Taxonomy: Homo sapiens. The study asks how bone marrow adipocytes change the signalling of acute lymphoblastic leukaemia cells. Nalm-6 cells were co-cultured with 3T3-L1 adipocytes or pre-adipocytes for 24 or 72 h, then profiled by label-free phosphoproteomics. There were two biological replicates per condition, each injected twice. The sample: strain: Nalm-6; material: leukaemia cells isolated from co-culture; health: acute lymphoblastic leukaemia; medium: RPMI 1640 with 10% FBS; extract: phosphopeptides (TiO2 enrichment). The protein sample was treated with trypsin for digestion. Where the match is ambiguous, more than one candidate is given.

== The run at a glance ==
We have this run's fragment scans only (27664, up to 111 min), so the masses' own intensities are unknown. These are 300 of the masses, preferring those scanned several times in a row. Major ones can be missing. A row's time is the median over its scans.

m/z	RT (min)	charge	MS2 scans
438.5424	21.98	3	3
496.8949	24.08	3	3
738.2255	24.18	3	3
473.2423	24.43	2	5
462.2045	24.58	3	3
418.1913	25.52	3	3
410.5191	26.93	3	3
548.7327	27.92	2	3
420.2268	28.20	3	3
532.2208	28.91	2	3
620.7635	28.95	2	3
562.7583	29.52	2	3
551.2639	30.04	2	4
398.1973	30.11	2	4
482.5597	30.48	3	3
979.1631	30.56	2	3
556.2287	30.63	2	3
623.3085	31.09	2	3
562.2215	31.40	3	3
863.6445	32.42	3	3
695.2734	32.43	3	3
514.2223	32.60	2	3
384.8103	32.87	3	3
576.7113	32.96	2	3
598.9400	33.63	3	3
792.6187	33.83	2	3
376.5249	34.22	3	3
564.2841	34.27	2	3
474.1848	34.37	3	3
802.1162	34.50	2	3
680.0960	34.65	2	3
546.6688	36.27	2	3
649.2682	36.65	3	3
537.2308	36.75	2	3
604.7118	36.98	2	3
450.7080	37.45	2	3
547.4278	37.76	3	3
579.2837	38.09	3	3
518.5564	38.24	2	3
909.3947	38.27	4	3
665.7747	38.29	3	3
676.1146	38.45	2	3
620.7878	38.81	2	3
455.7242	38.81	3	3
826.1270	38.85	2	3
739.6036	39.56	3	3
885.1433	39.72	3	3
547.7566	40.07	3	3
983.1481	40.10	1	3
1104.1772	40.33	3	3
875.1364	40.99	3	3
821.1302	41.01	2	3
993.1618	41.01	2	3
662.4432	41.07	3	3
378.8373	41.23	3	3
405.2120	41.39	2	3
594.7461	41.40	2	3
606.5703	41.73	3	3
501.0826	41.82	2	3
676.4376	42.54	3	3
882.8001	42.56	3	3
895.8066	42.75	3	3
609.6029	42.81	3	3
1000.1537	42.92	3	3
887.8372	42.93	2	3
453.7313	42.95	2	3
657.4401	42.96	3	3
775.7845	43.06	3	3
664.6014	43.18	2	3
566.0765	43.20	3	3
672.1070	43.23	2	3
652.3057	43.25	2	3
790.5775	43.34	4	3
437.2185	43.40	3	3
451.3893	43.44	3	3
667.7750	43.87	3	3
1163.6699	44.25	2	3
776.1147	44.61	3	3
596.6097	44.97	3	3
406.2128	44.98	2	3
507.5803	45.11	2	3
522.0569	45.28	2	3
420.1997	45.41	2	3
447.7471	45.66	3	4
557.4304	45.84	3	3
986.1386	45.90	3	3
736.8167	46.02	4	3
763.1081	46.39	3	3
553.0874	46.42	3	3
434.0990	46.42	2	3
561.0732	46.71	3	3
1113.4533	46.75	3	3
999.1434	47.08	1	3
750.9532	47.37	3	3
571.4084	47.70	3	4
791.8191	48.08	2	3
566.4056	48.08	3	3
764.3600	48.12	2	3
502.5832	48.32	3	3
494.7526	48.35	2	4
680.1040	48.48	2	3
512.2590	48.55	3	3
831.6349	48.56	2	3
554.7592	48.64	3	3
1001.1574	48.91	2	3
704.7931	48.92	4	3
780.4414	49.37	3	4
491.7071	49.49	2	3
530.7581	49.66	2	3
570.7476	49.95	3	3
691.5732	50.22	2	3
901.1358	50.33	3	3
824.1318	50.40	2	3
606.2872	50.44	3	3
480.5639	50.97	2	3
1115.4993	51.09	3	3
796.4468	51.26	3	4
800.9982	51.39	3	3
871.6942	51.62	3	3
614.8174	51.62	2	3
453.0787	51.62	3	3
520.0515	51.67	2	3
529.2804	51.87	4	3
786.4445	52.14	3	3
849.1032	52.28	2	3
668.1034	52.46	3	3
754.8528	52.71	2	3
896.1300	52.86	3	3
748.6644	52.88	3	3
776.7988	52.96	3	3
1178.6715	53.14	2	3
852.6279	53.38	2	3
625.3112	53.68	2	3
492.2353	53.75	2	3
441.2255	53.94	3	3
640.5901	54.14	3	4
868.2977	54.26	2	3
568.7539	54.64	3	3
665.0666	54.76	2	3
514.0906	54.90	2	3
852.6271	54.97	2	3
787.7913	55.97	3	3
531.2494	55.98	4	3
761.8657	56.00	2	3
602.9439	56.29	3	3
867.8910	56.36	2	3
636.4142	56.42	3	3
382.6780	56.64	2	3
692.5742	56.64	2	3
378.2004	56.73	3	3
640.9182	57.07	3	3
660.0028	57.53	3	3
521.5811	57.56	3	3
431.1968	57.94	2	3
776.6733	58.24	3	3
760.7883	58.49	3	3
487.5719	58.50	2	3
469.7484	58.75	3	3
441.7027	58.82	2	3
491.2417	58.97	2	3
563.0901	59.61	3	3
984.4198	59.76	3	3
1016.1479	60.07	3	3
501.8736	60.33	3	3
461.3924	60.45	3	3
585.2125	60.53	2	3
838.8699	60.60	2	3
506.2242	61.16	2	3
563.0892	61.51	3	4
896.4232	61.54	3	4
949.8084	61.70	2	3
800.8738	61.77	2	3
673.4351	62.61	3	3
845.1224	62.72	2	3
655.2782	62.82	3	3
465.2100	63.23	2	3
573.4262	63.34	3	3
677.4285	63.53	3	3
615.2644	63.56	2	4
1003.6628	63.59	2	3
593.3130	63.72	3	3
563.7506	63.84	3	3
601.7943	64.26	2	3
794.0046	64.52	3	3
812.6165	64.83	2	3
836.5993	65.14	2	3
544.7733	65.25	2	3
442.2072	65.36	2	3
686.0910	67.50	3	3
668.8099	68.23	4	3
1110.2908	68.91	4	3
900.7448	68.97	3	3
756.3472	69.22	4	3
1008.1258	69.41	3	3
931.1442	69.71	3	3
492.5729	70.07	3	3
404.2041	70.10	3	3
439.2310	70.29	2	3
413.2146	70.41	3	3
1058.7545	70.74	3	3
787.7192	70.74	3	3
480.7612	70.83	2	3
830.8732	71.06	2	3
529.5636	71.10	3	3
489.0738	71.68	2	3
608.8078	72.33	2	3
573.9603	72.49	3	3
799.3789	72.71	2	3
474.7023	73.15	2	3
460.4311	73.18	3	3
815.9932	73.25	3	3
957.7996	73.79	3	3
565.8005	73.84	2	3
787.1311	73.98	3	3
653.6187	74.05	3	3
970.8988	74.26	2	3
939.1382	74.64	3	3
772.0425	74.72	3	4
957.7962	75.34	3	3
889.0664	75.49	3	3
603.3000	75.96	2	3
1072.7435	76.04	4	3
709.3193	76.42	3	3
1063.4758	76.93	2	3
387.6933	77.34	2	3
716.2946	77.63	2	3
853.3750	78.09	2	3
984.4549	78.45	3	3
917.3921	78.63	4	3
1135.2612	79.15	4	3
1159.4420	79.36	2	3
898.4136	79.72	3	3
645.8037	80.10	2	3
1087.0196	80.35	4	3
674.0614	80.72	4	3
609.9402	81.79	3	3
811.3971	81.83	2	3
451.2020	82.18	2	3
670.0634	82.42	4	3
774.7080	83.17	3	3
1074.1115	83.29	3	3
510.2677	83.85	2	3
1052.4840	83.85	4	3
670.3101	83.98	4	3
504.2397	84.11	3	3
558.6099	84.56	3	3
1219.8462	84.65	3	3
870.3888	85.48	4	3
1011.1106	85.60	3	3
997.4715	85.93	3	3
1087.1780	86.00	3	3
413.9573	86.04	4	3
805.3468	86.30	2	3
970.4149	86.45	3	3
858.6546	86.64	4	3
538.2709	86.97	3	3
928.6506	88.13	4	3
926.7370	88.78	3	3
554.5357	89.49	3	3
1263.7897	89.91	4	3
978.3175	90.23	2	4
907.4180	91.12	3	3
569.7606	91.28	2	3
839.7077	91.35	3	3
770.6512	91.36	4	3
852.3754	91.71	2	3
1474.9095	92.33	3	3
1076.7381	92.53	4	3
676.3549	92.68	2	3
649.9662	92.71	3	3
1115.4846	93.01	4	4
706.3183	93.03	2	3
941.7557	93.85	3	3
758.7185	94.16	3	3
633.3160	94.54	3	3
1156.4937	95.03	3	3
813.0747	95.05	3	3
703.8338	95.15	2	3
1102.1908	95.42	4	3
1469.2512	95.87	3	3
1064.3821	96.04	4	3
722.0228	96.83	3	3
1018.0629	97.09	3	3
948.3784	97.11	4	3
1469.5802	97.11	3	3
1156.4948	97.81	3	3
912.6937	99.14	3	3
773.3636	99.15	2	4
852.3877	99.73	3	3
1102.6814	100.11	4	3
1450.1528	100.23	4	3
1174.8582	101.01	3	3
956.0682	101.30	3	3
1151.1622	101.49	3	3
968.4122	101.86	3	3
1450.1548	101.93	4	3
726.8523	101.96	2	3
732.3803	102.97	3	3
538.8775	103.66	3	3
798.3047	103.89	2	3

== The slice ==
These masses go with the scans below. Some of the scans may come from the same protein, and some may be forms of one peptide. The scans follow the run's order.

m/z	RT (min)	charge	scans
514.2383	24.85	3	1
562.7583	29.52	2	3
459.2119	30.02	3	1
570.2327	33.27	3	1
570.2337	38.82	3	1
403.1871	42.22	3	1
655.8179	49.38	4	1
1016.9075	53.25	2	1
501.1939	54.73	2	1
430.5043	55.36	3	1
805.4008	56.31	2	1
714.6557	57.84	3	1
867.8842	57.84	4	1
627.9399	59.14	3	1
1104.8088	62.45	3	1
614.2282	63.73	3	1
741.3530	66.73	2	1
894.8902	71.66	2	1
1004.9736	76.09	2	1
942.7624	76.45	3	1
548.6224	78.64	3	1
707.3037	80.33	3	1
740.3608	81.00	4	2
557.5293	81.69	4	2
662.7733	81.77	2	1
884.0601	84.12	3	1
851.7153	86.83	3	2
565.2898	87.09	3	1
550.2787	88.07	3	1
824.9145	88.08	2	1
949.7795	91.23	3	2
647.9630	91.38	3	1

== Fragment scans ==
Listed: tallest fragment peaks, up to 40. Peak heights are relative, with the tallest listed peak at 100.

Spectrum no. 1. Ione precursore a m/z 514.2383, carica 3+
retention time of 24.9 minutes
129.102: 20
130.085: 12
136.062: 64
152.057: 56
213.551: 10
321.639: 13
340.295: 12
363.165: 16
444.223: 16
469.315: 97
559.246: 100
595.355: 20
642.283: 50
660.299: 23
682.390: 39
Candidates:
1. RASEDTTSGS(+79.97)PPKK (0.85)
2. something unlisted (0.15)
Fragment assignments: [(469.315, "y4"), (444.223, "b4"), (559.246, "b5"), (660.299, "b6"), (129.102, "y1-H2O"), (130.085, "y1-NH3"), (595.355, "y6-H3PO4"), (682.390, "y7-H3PO4"), (642.283, "b6-H2O")]

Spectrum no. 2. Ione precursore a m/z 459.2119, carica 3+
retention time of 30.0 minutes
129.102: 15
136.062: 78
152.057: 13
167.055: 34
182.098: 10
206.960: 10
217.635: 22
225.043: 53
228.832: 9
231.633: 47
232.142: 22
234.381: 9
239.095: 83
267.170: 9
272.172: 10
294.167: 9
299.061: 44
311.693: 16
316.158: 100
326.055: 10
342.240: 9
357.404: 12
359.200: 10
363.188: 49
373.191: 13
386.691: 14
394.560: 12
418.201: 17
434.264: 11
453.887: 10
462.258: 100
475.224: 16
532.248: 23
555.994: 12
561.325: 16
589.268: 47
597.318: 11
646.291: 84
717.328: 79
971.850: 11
Candidates:
1. RHS(+79.97)VVAGGGGGEGR (0.99)
Fragment assignments: [(232.142, "y2"), (418.201, "y4"), (475.224, "y5"), (532.248, "y6"), (589.268, "y7"), (646.291, "y8"), (717.328, "y9"), (294.167, "b2"), (363.188, "b3-H3PO4"), (182.098, "b3-H3PO4 2+"), (462.258, "b4-H3PO4"), (231.633, "b4-H3PO4 2+"), (561.325, "b5-H3PO4")]

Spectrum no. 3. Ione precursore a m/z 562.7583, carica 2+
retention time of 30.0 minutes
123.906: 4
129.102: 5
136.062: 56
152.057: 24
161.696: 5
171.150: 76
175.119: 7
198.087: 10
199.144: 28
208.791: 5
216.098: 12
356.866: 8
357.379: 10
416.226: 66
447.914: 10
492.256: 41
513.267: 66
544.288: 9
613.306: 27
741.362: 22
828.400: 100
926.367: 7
Candidates:
1. VVSQS(+79.97)QPGSR (0.95)
Fragment assignments: [(175.119, "y1"), (416.226, "y4"), (544.288, "y5"), (926.367, "y8"), (199.144, "b2"), (613.306, "y6-H3PO4"), (741.362, "y7-H3PO4"), (828.400, "y8-H3PO4"), (171.150, "a2"), (198.087, "internal SQ-H2O"), (216.098, "internal SQ")]

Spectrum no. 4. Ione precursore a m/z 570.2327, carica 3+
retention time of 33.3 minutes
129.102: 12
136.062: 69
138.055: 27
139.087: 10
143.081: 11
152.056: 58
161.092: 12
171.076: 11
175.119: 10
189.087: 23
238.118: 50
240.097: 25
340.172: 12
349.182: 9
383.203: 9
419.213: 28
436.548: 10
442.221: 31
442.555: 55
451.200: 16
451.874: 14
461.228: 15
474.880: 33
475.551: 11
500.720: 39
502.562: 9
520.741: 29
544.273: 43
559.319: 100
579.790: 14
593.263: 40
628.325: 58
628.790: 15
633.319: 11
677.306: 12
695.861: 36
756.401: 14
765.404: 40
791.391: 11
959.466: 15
Candidates:
1. STS(+79.97)PAGQHHS(+79.97)PISSR (0.90)
Fragment assignments: [(175.119, "y1"), (349.182, "y3"), (559.319, "y5"), (500.720, "y8 2+"), (593.263, "y10 2+"), (677.306, "y12 2+"), (451.874, "y12 3+"), (189.087, "b2"), (765.404, "y7-H3PO4"), (383.203, "y7-H3PO4 2+"), (544.273, "y10-H3PO4 2+"), (579.790, "y11-H3PO4 2+"), (628.325, "y12-H3PO4 2+"), (171.076, "b2-H2O"), (161.092, "a2")]

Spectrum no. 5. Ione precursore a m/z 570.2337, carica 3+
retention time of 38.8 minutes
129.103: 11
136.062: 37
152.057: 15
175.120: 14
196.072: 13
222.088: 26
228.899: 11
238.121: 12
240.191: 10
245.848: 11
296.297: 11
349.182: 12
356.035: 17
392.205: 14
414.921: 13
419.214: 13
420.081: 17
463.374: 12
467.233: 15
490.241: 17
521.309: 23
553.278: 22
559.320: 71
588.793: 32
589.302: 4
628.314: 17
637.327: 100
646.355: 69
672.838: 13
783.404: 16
Same precursor as scan 4, but 6 min later. A modification may sit on another residue here, which would move the fragments between the two sites. The peaks in common include scan 4's y1, y3 and y5.
Candidates:
1. S(+79.97)TS(+79.97)PAGQHHSPISSR (0.65)
2. ST(+79.97)S(+79.97)PAGQHHSPISSR (0.25)
3. S(+79.97)T(+79.97)SPAGQHHSPISSR (0.10)
These differ only in where the modification sits.
Fragment assignments, taking the likeliest candidate: [(175.120, "y1"), (349.182, "y3"), (559.320, "y5"), (646.355, "y6"), (783.404, "y7"), (392.205, "y7 2+"), (553.278, "y10 2+"), (588.793, "y11 2+"), (637.327, "y12 2+"), (628.314, "y12-H2O 2+")]

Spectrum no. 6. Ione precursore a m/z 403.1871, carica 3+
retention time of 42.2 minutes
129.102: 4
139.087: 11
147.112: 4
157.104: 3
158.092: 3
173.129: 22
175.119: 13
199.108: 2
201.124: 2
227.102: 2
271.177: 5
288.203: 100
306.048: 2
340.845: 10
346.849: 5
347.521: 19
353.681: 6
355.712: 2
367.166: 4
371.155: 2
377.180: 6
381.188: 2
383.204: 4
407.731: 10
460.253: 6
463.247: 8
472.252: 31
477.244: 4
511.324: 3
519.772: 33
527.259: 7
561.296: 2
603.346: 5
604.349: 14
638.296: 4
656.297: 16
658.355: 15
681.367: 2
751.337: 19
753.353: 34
Candidates:
1. S(+79.97)PERPTGDLR (0.99)
Fragment assignments: [(175.119, "y1"), (288.203, "y2"), (460.253, "y4"), (561.296, "y5"), (658.355, "y6"), (407.731, "y7 2+"), (472.252, "y8 2+"), (347.521, "y9 3+"), (158.092, "y1-NH3"), (271.177, "y2-NH3"), (463.247, "y8-H2O 2+"), (199.108, "internal PT"), (227.102, "internal PE"), (371.155, "internal PTGD"), (383.204, "internal PER")]

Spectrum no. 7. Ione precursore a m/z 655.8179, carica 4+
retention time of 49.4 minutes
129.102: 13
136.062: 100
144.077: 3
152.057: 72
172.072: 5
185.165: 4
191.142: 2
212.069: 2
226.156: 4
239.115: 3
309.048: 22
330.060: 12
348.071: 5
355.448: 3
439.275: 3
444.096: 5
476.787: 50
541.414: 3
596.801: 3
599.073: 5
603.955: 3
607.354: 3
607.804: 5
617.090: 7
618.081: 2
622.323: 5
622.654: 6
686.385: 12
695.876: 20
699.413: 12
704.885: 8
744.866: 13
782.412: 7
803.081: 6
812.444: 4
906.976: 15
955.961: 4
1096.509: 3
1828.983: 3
Candidates:
1. NGGELTHPTHSPGQSS(+79.97)PRPVISQR isolated at M+1 (0.55)
2. something unlisted (0.45)
Fragment assignments: [(699.413, "y6"), (476.787, "y8 2+"), (744.866, "y13 2+"), (955.961, "y17 2+"), (172.072, "b2"), (695.876, "y13-H3PO4 2+"), (906.976, "y17-H3PO4 2+"), (212.069, "b3-NH3"), (144.077, "a2")]

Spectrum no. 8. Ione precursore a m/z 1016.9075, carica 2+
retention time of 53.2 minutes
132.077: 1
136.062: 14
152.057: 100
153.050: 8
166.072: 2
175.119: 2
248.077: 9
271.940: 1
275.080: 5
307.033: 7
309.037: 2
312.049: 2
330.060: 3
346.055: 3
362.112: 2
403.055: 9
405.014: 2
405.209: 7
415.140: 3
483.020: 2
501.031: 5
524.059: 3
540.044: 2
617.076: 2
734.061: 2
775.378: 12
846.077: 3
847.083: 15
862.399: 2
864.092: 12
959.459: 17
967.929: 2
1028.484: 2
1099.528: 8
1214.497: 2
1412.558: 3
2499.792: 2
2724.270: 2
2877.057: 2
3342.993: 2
Candidates:
1. NC(+57.02)SASTSQAS(+79.97)PSPC(+57.02)ITER (0.98)
Fragment assignments: [(175.119, "y1"), (405.209, "y3"), (775.378, "y6"), (862.399, "y7"), (959.459, "y8"), (275.080, "b2"), (362.112, "b3"), (1028.484, "y9-H3PO4"), (1099.528, "y10-H3PO4"), (415.140, "b4-H2O"), (967.929, "precursor-H3PO4 2+")]

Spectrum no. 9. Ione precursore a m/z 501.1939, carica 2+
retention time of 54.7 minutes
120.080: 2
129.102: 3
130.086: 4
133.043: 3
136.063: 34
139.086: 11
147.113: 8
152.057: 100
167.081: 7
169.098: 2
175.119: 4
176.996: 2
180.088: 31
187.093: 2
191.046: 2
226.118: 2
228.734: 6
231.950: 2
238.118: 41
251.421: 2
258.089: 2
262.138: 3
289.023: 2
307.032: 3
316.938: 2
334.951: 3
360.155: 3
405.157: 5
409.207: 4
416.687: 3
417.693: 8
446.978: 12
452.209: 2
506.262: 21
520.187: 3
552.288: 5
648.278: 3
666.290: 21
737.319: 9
Candidates:
1. S(+79.97)PAC(+57.02)PFDK (0.99)
Fragment assignments: [(147.113, "y1"), (262.138, "y2"), (409.207, "y3"), (506.262, "y4"), (666.290, "y5"), (737.319, "y6"), (417.693, "y7 2+"), (129.102, "y1-H2O"), (130.086, "y1-NH3"), (648.278, "y5-H2O"), (167.081, "b2-H3PO4"), (238.118, "b3-H3PO4"), (452.209, "precursor-H3PO4 2+"), (360.155, "internal PFD"), (405.157, "internal C(+57.02)PF"), (520.187, "internal C(+57.02)PFD"), (120.080, "Imm-F"), (133.043, "Imm-C(cam)")]

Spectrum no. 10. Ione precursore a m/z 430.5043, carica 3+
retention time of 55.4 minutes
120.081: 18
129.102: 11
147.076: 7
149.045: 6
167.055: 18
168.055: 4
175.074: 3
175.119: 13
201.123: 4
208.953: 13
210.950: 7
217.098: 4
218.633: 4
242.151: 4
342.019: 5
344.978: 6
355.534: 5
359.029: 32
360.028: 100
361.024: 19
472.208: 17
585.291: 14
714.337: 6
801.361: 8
Candidates:
1. SS(+79.97)SFSELC(+57.02)HR (0.35)
2. SSS(+79.97)FSELC(+57.02)HR (0.30)
3. S(+79.97)SSFSELC(+57.02)HR (0.30)
These differ only in where the modification sits.
Fragment assignments, taking the likeliest candidate: [(175.119, "y1"), (472.208, "y3"), (585.291, "y4"), (714.337, "y5"), (801.361, "y6"), (120.081, "Imm-F")]

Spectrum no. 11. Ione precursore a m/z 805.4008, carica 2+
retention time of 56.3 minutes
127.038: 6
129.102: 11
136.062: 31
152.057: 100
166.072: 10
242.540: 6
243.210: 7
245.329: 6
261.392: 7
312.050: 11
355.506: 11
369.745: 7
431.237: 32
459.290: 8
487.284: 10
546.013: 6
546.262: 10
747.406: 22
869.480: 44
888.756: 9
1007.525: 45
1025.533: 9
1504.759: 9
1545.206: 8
Candidates:
1. KTSAVSS(+79.97)PLLDQQR (0.70)
2. KTSAVS(+79.97)SPLLDQQR (0.15)
These differ only in where the modification sits.
Fragment assignments, taking the likeliest candidate: [(431.237, "y3"), (546.262, "y4"), (869.480, "y7"), (487.284, "b5"), (1025.533, "y9-H3PO4"), (459.290, "a5")]

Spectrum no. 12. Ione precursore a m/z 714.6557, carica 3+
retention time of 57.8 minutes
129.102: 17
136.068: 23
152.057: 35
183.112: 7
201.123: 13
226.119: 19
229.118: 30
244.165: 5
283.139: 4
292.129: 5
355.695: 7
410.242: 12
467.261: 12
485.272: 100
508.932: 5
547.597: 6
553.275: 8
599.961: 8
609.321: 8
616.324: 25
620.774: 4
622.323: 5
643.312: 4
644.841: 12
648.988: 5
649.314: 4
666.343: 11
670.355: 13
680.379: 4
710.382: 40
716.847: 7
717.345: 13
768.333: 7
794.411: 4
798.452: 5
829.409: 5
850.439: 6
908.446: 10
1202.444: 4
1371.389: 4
Candidates:
1. LDTGPQS(+79.97)LSGKST(+79.97)PQPPSGK (0.20)
2. LDTGPQS(+79.97)LSGKS(+79.97)TPQPPSGK (0.15)
3. LDTGPQSLS(+79.97)GKST(+79.97)PQPPSGK (0.15)
4. LDTGPQSLS(+79.97)GKS(+79.97)TPQPPSGK (0.10)
5. something unlisted (0.40)
These differ only in where the modification sits.
Fragment assignments, taking the likeliest candidate: [(485.272, "y5"), (710.382, "y7"), (355.695, "y7 2+"), (229.118, "b2"), (129.102, "y1-H2O"), (467.261, "y5-H2O"), (716.847, "y14-H3PO4 2+"), (829.409, "y16-H3PO4 2+"), (908.446, "y18-H3PO4 2+"), (794.411, "b8-H3PO4"), (201.123, "a2"), (226.119, "internal PQ"), (283.139, "internal GPQ")]

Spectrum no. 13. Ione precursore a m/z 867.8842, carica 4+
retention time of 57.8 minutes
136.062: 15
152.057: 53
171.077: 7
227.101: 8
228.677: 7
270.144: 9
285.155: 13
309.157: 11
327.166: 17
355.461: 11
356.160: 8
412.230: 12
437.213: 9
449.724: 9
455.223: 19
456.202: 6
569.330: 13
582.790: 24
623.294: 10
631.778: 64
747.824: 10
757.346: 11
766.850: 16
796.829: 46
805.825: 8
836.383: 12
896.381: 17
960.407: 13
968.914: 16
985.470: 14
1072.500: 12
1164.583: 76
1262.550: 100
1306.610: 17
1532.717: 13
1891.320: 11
Candidates:
1. RTNSDS(+79.97)ALHQSTMTPTQPESFSSGSQDVHQK (0.15)
2. RTNS(+79.97)DSALHQSTMTPTQPESFSSGSQDVHQK (0.15)
3. RTNSDSALHQSTMT(+79.97)PTQPESFSSGSQDVHQK (0.10)
4. RT(+79.97)NSDSALHQSTMTPTQPESFSSGSQDVHQK (0.05)
5. something unlisted (0.55)
These differ only in where the modification sits.
Fragment assignments, taking the likeliest candidate: [(412.230, "y3"), (449.724, "y8 2+"), (985.470, "y9"), (1072.500, "y10"), (1306.610, "y12"), (1532.717, "y14"), (766.850, "y14 2+"), (805.825, "b14 2+"), (968.914, "b17 2+"), (796.829, "b14-H2O 2+"), (896.381, "b16-NH3 2+"), (960.407, "b17-NH3 2+"), (309.157, "internal PTQ-H2O"), (327.166, "internal PTQ")]

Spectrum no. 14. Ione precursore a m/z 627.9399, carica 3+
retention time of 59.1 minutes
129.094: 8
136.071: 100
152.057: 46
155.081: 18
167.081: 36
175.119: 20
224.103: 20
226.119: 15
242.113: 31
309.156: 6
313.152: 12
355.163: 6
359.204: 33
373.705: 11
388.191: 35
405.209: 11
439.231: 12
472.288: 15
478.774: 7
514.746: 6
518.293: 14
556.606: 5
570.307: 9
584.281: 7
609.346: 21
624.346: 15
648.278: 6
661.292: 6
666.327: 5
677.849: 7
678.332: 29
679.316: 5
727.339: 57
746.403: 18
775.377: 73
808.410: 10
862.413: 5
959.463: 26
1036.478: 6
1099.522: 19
Candidates:
1. ASTAPGAEAS(+79.97)PSPC(+57.02)ITER (0.99)
Fragment assignments: [(175.119, "y1"), (405.209, "y3"), (518.293, "y4"), (775.377, "y6"), (388.191, "y6 2+"), (862.413, "y7"), (959.463, "y8"), (661.292, "y5-NH3"), (514.746, "y9-H3PO4 2+"), (1099.522, "y10-H3PO4"), (727.339, "y14-H3PO4 2+"), (242.113, "b3-H2O"), (313.152, "b4-H2O"), (155.081, "internal PG"), (226.119, "internal APG"), (355.163, "internal PGAE")]

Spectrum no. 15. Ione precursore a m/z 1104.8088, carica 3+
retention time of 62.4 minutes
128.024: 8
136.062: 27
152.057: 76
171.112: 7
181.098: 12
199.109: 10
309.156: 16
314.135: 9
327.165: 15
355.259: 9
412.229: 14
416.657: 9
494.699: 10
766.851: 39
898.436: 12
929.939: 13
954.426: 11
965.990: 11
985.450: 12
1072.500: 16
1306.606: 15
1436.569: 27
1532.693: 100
Candidates:
1. TNSDSALHQSTMT(+79.97)PTQPESFSSGSQDVHQK (0.40)
2. TNSDSALHQS(+79.97)TMTPTQPESFSSGSQDVHQK (0.20)
3. TNSDSALHQST(+79.97)MTPTQPESFSSGSQDVHQK (0.15)
4. TNSDS(+79.97)ALHQSTMTPTQPESFSSGSQDVHQK (0.05)
5. something unlisted (0.20)
These differ only in where the modification sits.
Fragment assignments, taking the likeliest candidate: [(412.229, "y3"), (898.436, "y8"), (1072.500, "y10"), (1306.606, "y12"), (1532.693, "y14"), (766.851, "y14 2+"), (929.939, "y17 2+"), (954.426, "b9"), (171.112, "internal PT-CO"), (181.098, "internal PT-H2O"), (199.109, "internal PT"), (309.156, "internal PTQ-H2O"), (314.135, "internal PES"), (327.165, "internal PTQ")]

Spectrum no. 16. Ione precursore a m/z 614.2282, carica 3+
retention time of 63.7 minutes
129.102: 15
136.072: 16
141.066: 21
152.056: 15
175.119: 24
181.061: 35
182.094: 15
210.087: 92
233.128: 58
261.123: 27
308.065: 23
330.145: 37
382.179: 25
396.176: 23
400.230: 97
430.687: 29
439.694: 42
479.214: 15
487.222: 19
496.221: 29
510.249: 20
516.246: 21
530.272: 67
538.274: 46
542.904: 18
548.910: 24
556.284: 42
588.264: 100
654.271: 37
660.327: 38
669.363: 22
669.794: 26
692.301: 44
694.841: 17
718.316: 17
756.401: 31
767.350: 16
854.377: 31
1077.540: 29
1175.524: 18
Candidates:
1. S(+79.97)AS(+79.97)PYPSHSLSS(+79.97)PQR (0.90)
2. S(+79.97)AS(+79.97)PYPSHSLS(+79.97)SPQR (0.05)
These differ only in where the modification sits.
Fragment assignments, taking the likeliest candidate: [(175.119, "y1"), (400.230, "y3"), (767.350, "y6"), (854.377, "y7"), (496.221, "y8 2+"), (1175.524, "y10"), (588.264, "y10 2+"), (669.794, "y11 2+"), (718.316, "y12 2+"), (479.214, "y12 3+"), (556.284, "y5-H3PO4"), (669.363, "y6-H3PO4"), (756.401, "y7-H3PO4"), (487.222, "y8-H2O 2+"), (1077.540, "y10-H3PO4"), (141.066, "b2-H3PO4"), (308.065, "b3-H3PO4"), (233.128, "internal PY-CO"), (261.123, "internal PY")]

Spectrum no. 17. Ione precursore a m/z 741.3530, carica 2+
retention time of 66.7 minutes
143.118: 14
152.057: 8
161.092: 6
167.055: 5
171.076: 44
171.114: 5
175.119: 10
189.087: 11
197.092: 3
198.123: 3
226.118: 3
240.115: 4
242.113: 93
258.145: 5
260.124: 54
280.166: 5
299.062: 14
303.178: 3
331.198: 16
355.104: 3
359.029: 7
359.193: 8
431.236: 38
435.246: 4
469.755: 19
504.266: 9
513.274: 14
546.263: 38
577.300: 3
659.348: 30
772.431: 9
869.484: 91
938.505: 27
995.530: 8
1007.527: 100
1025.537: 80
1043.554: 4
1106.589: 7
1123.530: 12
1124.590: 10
Candidates:
1. TSAVSS(+79.97)PLLDQQR (0.99)
Fragment assignments: [(175.119, "y1"), (303.178, "y2"), (431.236, "y3"), (546.263, "y4"), (659.348, "y5"), (772.431, "y6"), (869.484, "y7"), (435.246, "y7 2+"), (189.087, "b2"), (260.124, "b3"), (359.193, "b4"), (938.505, "y8-H3PO4"), (469.755, "y8-H3PO4 2+"), (1025.537, "y9-H3PO4"), (513.274, "y9-H3PO4 2+"), (171.076, "b2-H2O"), (242.113, "b3-H2O"), (161.092, "a2"), (331.198, "a4"), (143.118, "internal AV-CO"), (171.114, "internal AV"), (258.145, "internal SAV")]

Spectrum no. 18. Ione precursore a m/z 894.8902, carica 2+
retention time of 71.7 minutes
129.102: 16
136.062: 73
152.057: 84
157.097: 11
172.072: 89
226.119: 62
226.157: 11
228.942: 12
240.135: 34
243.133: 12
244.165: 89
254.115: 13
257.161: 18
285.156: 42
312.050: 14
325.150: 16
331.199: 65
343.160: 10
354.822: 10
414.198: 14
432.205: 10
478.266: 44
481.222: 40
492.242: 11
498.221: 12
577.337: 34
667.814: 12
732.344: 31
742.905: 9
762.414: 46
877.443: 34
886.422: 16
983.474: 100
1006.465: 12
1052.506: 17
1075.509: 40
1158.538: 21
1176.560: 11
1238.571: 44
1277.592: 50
Candidates:
1. GNIETTS(+79.97)EDGQVFSPK (0.90)
2. GNIETT(+79.97)SEDGQVFSPK (0.05)
These differ only in where the modification sits.
Fragment assignments, taking the likeliest candidate: [(244.165, "y2"), (331.199, "y3"), (478.266, "y4"), (577.337, "y5"), (762.414, "y7"), (877.443, "y8"), (172.072, "b2"), (285.156, "b3"), (414.198, "b4"), (129.102, "y1-H2O"), (226.157, "y2-H2O"), (1075.509, "y10-H3PO4"), (1176.560, "y11-H3PO4"), (1277.592, "y12-H3PO4"), (498.221, "b5-NH3"), (257.161, "a3"), (243.133, "internal IE")]

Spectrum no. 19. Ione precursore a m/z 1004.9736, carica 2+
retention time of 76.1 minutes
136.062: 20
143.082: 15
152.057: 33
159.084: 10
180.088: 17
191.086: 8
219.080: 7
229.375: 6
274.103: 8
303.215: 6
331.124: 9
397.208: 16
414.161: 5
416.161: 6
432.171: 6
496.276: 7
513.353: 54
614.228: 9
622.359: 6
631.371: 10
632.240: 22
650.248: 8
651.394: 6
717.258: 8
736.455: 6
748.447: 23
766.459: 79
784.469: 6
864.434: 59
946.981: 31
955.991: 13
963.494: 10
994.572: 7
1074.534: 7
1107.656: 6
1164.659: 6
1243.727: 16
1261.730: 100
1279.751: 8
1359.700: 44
Candidates:
1. SMGTGDTPGLEVPSS(+79.97)PLRK (0.95)
Fragment assignments: [(303.215, "y2"), (513.353, "y4"), (864.434, "y7"), (963.494, "y8"), (1359.700, "y12"), (219.080, "b2"), (650.248, "b7"), (766.459, "y7-H3PO4"), (994.572, "y9-H3PO4"), (1074.534, "y9-H2O"), (1107.656, "y10-H3PO4"), (1164.659, "y11-H3PO4"), (1261.730, "y12-H3PO4"), (631.371, "y12-H3PO4 2+"), (416.161, "b5-H2O"), (632.240, "b7-H2O"), (191.086, "a2"), (955.991, "precursor-H3PO4 2+"), (274.103, "internal TGD"), (331.124, "internal GTGD"), (397.208, "internal PGLE"), (496.276, "internal PGLEV")]

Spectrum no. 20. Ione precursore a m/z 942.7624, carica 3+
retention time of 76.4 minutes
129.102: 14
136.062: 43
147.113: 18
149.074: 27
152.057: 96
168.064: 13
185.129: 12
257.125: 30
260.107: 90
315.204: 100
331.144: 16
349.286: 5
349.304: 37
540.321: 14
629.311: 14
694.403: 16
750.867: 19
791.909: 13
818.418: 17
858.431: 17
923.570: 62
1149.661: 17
Candidates:
1. MQAGQISVQSS(+79.97)EPSS(+79.97)PEPGKVNIPAK (0.30)
2. MQAGQISVQS(+79.97)SEPSS(+79.97)PEPGKVNIPAK (0.20)
3. MQAGQIS(+79.97)VQSSEPSS(+79.97)PEPGKVNIPAK (0.10)
4. MQAGQISVQSSEPS(+79.97)S(+79.97)PEPGKVNIPAK (0.10)
5. something unlisted (0.30)
These differ only in where the modification sits.
Fragment assignments, taking the likeliest candidate: [(147.113, "y1"), (315.204, "y3"), (923.570, "y9"), (1149.661, "y11"), (260.107, "b2"), (331.144, "b3"), (629.311, "b6"), (129.102, "y1-H2O"), (257.125, "internal QAG")]

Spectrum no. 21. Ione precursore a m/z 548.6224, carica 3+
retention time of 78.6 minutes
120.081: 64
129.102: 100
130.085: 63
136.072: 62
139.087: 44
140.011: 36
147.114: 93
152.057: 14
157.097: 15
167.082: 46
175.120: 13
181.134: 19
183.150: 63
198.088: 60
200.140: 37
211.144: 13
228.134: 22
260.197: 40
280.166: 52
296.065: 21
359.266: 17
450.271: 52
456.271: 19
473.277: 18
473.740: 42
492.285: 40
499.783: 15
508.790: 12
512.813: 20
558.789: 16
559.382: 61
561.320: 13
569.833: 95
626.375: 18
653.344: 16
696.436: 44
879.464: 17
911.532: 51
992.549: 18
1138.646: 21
Candidates:
1. AGS(+79.97)PINLSQHSLVIK (0.99)
Fragment assignments: [(147.114, "y1"), (260.197, "y2"), (359.266, "y3"), (559.382, "y5"), (696.436, "y6"), (911.532, "y8"), (456.271, "y8 2+"), (512.813, "y9 2+"), (569.833, "y10 2+"), (626.375, "y11 2+"), (450.271, "y12 3+"), (296.065, "b3"), (129.102, "y1-H2O"), (130.085, "y1-NH3"), (561.320, "y10-NH3 2+"), (198.088, "b3-H3PO4"), (183.150, "internal PI-CO"), (200.140, "internal IN-CO"), (211.144, "internal PI"), (228.134, "internal IN")]

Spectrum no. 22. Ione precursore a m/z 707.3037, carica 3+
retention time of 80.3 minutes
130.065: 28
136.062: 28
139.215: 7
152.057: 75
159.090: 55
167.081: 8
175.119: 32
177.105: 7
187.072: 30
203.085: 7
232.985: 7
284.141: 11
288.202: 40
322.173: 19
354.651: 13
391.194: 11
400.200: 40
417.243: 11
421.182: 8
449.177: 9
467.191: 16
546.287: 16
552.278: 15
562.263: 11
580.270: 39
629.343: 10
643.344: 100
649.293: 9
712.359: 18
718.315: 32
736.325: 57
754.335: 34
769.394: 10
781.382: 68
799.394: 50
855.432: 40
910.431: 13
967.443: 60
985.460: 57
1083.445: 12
Candidates:
1. EAEHLSSPWGESS(+79.97)PEELR (0.95)
Fragment assignments: [(175.119, "y1"), (288.202, "y2"), (417.243, "y3"), (546.287, "y4"), (643.344, "y5"), (322.173, "y5 2+"), (1083.445, "y9"), (467.191, "b4"), (580.270, "b5"), (754.335, "b7"), (712.359, "y6-H3PO4"), (799.394, "y7-H3PO4"), (400.200, "y7-H3PO4 2+"), (985.460, "y9-H3PO4"), (449.177, "b4-H2O"), (562.263, "b5-H2O"), (649.293, "b6-H2O"), (736.325, "b7-H2O"), (552.278, "a5"), (187.072, "internal GE"), (284.141, "internal PW"), (159.090, "Imm-W")]

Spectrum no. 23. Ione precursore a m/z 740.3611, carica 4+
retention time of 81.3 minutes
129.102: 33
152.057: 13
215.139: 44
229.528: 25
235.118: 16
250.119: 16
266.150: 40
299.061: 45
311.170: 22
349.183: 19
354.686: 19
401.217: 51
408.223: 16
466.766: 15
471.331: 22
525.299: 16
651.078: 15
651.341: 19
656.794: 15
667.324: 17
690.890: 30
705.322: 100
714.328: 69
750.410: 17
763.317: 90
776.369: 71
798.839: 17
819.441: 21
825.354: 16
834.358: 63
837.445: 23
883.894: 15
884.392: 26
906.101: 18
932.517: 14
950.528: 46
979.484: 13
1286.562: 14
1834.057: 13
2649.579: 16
Candidates:
1. ELPPAAAIGATSLVAAPHSSSSS(+79.97)PSKDSSR (0.20)
2. ELPPAAAIGATSLVAAPHSS(+79.97)SSSPSKDSSR (0.10)
3. ELPPAAAIGATSLVAAPHS(+79.97)SSSSPSKDSSR (0.10)
4. ELPPAAAIGATSLVAAPHSSS(+79.97)SSPSKDSSR (0.10)
5. something unlisted (0.50)
These differ only in where the modification sits.
Fragment assignments, taking the likeliest candidate: [(349.183, "y3"), (763.317, "y14 2+"), (798.839, "y15 2+"), (834.358, "y16 2+"), (883.894, "y17 2+"), (906.101, "y28 3+"), (714.328, "y14-H3PO4 2+"), (825.354, "y16-H2O 2+"), (215.139, "a2"), (266.150, "internal PPA"), (311.170, "internal PAAA"), (408.223, "internal PPAAA"), (884.392, "y17 2+ isotope")]

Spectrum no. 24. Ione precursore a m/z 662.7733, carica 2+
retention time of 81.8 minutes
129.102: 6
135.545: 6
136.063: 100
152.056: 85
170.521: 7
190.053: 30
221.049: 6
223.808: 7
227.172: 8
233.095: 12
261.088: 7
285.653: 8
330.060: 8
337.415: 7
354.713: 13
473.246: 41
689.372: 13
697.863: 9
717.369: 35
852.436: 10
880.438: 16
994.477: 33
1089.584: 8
Candidates:
1. RTTNPFYNT(+79.97)M (0.99)
Fragment assignments: [(473.246, "b4"), (285.653, "b5 2+"), (717.369, "b6"), (880.438, "b7"), (994.477, "b8"), (233.095, "y2-H3PO4"), (689.372, "a6"), (852.436, "a7")]

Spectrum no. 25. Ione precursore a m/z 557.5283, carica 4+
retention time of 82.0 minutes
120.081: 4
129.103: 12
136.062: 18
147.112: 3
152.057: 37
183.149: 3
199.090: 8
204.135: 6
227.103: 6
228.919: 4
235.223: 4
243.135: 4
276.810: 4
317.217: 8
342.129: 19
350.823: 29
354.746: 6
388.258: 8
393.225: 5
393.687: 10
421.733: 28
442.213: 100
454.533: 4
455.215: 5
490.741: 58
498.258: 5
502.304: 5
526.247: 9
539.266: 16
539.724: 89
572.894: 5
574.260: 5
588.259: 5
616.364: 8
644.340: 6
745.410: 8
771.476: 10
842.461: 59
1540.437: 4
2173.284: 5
Candidates:
1. KGPRT(+79.97)PS(+79.97)PPPPIPEDIALGK (0.99)
Fragment assignments: [(147.112, "y1"), (204.135, "y2"), (317.217, "y3"), (388.258, "y4"), (616.364, "y6"), (745.410, "y7"), (842.461, "y8"), (421.733, "y8 2+"), (539.724, "b9 2+"), (588.259, "b10 2+"), (129.103, "y1-H2O"), (393.687, "b7-H3PO4 2+"), (442.213, "b8-H3PO4 2+"), (490.741, "b9-H3PO4 2+"), (539.266, "b10-H3PO4 2+"), (644.340, "b12-H3PO4 2+"), (227.103, "internal PE"), (342.129, "internal PED"), (455.215, "internal IPED"), (502.304, "internal PPPPI"), (526.247, "internal PEDIA")]

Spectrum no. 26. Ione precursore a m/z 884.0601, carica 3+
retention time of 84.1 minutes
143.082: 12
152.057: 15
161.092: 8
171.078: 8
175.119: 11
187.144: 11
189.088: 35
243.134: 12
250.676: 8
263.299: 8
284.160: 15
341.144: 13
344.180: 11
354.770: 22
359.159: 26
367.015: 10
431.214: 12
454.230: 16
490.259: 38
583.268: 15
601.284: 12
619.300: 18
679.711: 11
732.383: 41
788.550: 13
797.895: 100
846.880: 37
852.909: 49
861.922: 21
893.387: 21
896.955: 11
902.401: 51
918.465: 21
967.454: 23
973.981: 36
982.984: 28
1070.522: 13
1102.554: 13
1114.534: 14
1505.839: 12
Candidates:
1. STSTLEIQPSRAS(+79.97)PTS(+79.97)DIESVER (0.50)
2. STSTLEIQPSRAS(+79.97)PT(+79.97)SDIESVER (0.30)
3. something unlisted (0.20)
These differ only in where the modification sits.
Fragment assignments, taking the likeliest candidate: [(175.119, "y1"), (189.088, "b2"), (490.259, "b5"), (619.300, "b6"), (732.383, "b7"), (902.401, "b16 2+"), (1114.534, "y10-H3PO4"), (846.880, "y15-H3PO4 2+"), (171.078, "b2-H2O"), (359.159, "b4-H2O"), (601.284, "b6-H2O"), (893.387, "b16-H2O 2+"), (967.454, "b18-H3PO4 2+"), (161.092, "a2"), (431.214, "internal STLE")]

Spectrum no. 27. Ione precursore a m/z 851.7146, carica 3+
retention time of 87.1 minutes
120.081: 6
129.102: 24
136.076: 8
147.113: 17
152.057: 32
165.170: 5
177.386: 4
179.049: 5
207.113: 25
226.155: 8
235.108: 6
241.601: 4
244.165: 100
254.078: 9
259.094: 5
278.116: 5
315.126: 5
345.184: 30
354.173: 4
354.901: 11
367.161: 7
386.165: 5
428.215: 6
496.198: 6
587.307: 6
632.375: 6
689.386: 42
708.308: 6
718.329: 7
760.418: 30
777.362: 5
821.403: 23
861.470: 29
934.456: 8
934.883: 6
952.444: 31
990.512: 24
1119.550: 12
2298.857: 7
Candidates:
1. SFSKEELMSS(+79.97)DLEETAGSTSIPK (0.60)
2. SFSKEELMS(+79.97)SDLEETAGSTSIPK (0.40)
These differ only in where the modification sits.
Fragment assignments, taking the likeliest candidate: [(147.113, "y1"), (244.165, "y2"), (689.386, "y7"), (760.418, "y8"), (861.470, "y9"), (990.512, "y10"), (1119.550, "y11"), (235.108, "b2"), (821.403, "b7"), (952.444, "b8"), (129.102, "y1-H2O"), (226.155, "y2-H2O"), (207.113, "a2"), (259.094, "internal EE"), (120.081, "Imm-F")]

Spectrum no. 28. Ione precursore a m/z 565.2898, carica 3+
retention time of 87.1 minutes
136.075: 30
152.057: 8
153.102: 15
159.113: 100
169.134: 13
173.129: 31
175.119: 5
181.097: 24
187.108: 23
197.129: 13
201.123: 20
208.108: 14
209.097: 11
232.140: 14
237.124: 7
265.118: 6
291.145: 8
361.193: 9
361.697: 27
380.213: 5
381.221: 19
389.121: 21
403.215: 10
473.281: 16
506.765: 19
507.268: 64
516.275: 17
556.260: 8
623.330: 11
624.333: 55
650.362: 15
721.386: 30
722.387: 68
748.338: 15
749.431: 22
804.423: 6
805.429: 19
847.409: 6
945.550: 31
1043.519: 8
Candidates:
1. SVSIYTPVVSLS(+79.97)PHK (0.85)
2. SVSIYTPVVS(+79.97)LSPHK (0.05)
These differ only in where the modification sits.
Fragment assignments, taking the likeliest candidate: [(381.221, "y3"), (748.338, "y6"), (847.409, "y7"), (1043.519, "y9"), (187.108, "b2"), (650.362, "y6-H3PO4"), (749.431, "y7-H3PO4"), (945.550, "y9-H3PO4"), (473.281, "y9-H3PO4 2+"), (159.113, "a2"), (136.075, "Imm-Y")]

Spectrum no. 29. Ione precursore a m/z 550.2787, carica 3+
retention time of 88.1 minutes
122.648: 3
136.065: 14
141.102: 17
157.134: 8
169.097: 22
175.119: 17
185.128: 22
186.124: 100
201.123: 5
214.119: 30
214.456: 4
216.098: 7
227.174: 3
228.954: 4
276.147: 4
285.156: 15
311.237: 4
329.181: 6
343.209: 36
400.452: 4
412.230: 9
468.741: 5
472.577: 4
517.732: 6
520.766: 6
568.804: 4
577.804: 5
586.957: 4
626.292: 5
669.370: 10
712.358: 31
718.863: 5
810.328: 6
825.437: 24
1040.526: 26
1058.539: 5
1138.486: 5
Candidates:
1. NVALLSQLYHS(+79.97)PAR (0.99)
Fragment assignments: [(175.119, "y1"), (343.209, "y3"), (810.328, "y6"), (626.292, "y10 2+"), (214.119, "b2"), (285.156, "b3"), (412.230, "y4-H3PO4"), (712.358, "y6-H3PO4"), (825.437, "y7-H3PO4"), (517.732, "y8-NH3 2+"), (1040.526, "y9-H3PO4"), (520.766, "y9-H3PO4 2+"), (669.370, "y12-H3PO4 2+"), (186.124, "a2"), (141.102, "internal PA-CO"), (157.134, "internal AL-CO"), (169.097, "internal PA"), (185.128, "internal AL"), (201.123, "internal LS"), (216.098, "internal SQ"), (227.174, "internal LL"), (329.181, "internal LSQ")]

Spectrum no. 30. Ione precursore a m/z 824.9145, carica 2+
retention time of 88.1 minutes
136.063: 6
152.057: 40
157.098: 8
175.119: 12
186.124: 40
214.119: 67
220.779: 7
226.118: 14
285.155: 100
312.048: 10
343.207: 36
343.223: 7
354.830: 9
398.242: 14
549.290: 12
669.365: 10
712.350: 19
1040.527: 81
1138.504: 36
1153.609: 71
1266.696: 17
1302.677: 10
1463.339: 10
The same neutral mass as scan 29, in a different charge state and at about the same time. Shared peaks include scan 29's b2, b3, y1 and y3.
Candidates:
1. NVALLSQLYHS(+79.97)PAR (0.99)
Fragment assignments: [(175.119, "y1"), (343.207, "y3"), (1138.504, "y9"), (214.119, "b2"), (285.155, "b3"), (398.242, "b4"), (549.290, "y5-H3PO4"), (712.350, "y6-H3PO4"), (1040.527, "y9-H3PO4"), (1153.609, "y10-H3PO4"), (1266.696, "y11-H3PO4"), (669.365, "y12-H3PO4 2+"), (186.124, "a2")]

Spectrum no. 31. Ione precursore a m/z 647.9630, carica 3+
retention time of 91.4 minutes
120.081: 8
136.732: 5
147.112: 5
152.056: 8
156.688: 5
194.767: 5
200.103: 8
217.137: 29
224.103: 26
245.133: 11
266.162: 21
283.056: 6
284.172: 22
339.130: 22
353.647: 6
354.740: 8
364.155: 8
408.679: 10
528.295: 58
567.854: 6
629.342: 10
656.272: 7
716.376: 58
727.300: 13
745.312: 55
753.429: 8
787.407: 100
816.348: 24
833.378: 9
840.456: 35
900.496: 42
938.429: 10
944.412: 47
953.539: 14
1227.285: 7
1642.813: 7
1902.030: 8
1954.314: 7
Candidates:
1. S(+79.97)PGDFTSAAQLASTPFHK (0.95)
Fragment assignments: [(147.112, "y1"), (284.172, "y2"), (528.295, "y4"), (629.342, "y5"), (716.376, "y6"), (787.407, "y7"), (900.496, "y8"), (266.162, "y2-H2O"), (224.103, "b3-H3PO4"), (339.130, "b4-H3PO4"), (745.312, "b8-H3PO4"), (816.348, "b9-H3PO4"), (944.412, "b10-H3PO4"), (200.103, "internal AQ"), (120.081, "Imm-F")]

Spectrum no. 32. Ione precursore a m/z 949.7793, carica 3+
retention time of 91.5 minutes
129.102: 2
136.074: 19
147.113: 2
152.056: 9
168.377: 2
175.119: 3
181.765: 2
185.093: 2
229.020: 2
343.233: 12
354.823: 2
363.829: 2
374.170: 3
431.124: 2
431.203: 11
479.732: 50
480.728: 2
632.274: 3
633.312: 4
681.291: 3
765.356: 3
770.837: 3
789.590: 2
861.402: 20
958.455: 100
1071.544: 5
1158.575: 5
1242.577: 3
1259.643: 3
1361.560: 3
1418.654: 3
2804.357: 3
Candidates:
1. LSYPPHSVS(+79.97)PTDINTSLPPMSSFHR (0.70)
2. LSYPPHSVSPT(+79.97)DINTSLPPMSSFHR (0.10)
3. LSYPPHS(+79.97)VSPTDINTSLPPMSSFHR (0.05)
4. something unlisted (0.15)
These differ only in where the modification sits.
Fragment assignments, taking the likeliest candidate: [(175.119, "y1"), (633.312, "y5"), (861.402, "y7"), (431.203, "y7 2+"), (958.455, "y8"), (479.732, "y8 2+"), (1071.544, "y9"), (1158.575, "y10"), (1242.577, "y22 2+"), (1361.560, "b12"), (681.291, "b12 2+"), (374.170, "y6-NH3 2+"), (136.074, "Imm-Y")]

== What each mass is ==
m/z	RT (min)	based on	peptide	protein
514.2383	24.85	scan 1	RASEDTTSGS(+79.97)PPKK	API5
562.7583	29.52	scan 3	VVSQS(+79.97)QPGSR	a variant or close relative of CLASP1
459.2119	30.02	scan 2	RHS(+79.97)VVAGGGGGEGR	LARP1
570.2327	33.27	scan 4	STS(+79.97)PAGQHHS(+79.97)PISSR	ZC3H13
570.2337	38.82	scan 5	S(+79.97)TS(+79.97)PAGQHHSPISSR (site uncertain)	ZC3H13
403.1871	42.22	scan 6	S(+79.97)PERPTGDLR	ZC3H13
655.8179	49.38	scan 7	NGGELTHPTHSPGQSS(+79.97)PRPVISQR isolated at M+1 (uncertain)	USP42, if the peptide is right
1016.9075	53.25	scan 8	NC(+57.02)SASTSQAS(+79.97)PSPC(+57.02)ITER	a variant or close relative of ARL6IP4
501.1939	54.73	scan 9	S(+79.97)PAC(+57.02)PFDK	BACH2
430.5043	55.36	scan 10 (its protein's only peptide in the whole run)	SS(+79.97)SFSELC(+57.02)HR (site uncertain)	EEIG2 (rests on one peptide)
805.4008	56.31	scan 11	KTSAVSS(+79.97)PLLDQQR (site uncertain)	ZC3H13
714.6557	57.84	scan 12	LDTGPQS(+79.97)LSGKST(+79.97)PQPPSGK (only a guess)	GTF2F1, if the peptide is right
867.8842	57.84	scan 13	RTNSDS(+79.97)ALHQSTMTPTQPESFSSGSQDVHQK (only a guess)	CRTC1, if the peptide is right
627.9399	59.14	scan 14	ASTAPGAEAS(+79.97)PSPC(+57.02)ITER	ARL6IP4
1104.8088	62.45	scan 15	TNSDSALHQSTMT(+79.97)PTQPESFSSGSQDVHQK (only a guess)	CRTC1, if the peptide is right
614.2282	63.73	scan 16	S(+79.97)AS(+79.97)PYPSHSLSS(+79.97)PQR (site uncertain)	ZC3H13
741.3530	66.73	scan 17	TSAVSS(+79.97)PLLDQQR	ZC3H13
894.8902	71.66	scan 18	GNIETTS(+79.97)EDGQVFSPK (site uncertain)	ZC3H13
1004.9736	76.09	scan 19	SMGTGDTPGLEVPSS(+79.97)PLRK	ZC3HC1
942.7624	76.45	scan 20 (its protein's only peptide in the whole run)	MQAGQISVQSS(+79.97)EPSS(+79.97)PEPGKVNIPAK (only a guess)	ZEB1, if the peptide is right (rests on one peptide)
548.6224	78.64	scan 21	AGS(+79.97)PINLSQHSLVIK	NRIP1
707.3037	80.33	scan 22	EAEHLSSPWGESS(+79.97)PEELR	WDR59
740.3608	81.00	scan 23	ELPPAAAIGATSLVAAPHSSSSS(+79.97)PSKDSSR (only a guess)	GAPVD1, if the peptide is right
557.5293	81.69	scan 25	KGPRT(+79.97)PS(+79.97)PPPPIPEDIALGK	ZC3H13
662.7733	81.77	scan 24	RTTNPFYNT(+79.97)M	SSH2
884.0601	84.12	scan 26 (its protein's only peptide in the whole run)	STSTLEIQPSRAS(+79.97)PTS(+79.97)DIESVER (only a guess)	DCAF5, if the peptide is right (rests on one peptide)
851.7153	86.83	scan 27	SFSKEELMSS(+79.97)DLEETAGSTSIPK (site uncertain)	NOP56
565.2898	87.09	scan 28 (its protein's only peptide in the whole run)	SVSIYTPVVSLS(+79.97)PHK (site uncertain)	SPDL1 (rests on one peptide)
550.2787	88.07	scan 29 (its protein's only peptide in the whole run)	NVALLSQLYHS(+79.97)PAR	ELAVL1 (rests on one peptide)
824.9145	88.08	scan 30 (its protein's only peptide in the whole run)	NVALLSQLYHS(+79.97)PAR	ELAVL1 (rests on one peptide)
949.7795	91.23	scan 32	LSYPPHSVS(+79.97)PTDINTSLPPMSSFHR (site uncertain)	TCF12
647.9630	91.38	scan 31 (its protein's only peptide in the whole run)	S(+79.97)PGDFTSAAQLASTPFHK	BUB1 (rests on one peptide)

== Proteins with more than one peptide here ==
- Scans 4, 5, 6, 11, 16, 17, 18 and 25: 7 peptides of Zinc finger CCCH domain-containing protein 13 (ZC3H13, Q5T200). These scans cover residues 77-86, 236-249, 259-278, 316-330, 370-384 and 980-995 of its 1668 residues.
- Scans 8 and 14: 2 peptides of ADP-ribosylation factor-like protein 6-interacting protein 4 (ARL6IP4, Q66PJ3) or of its close relatives.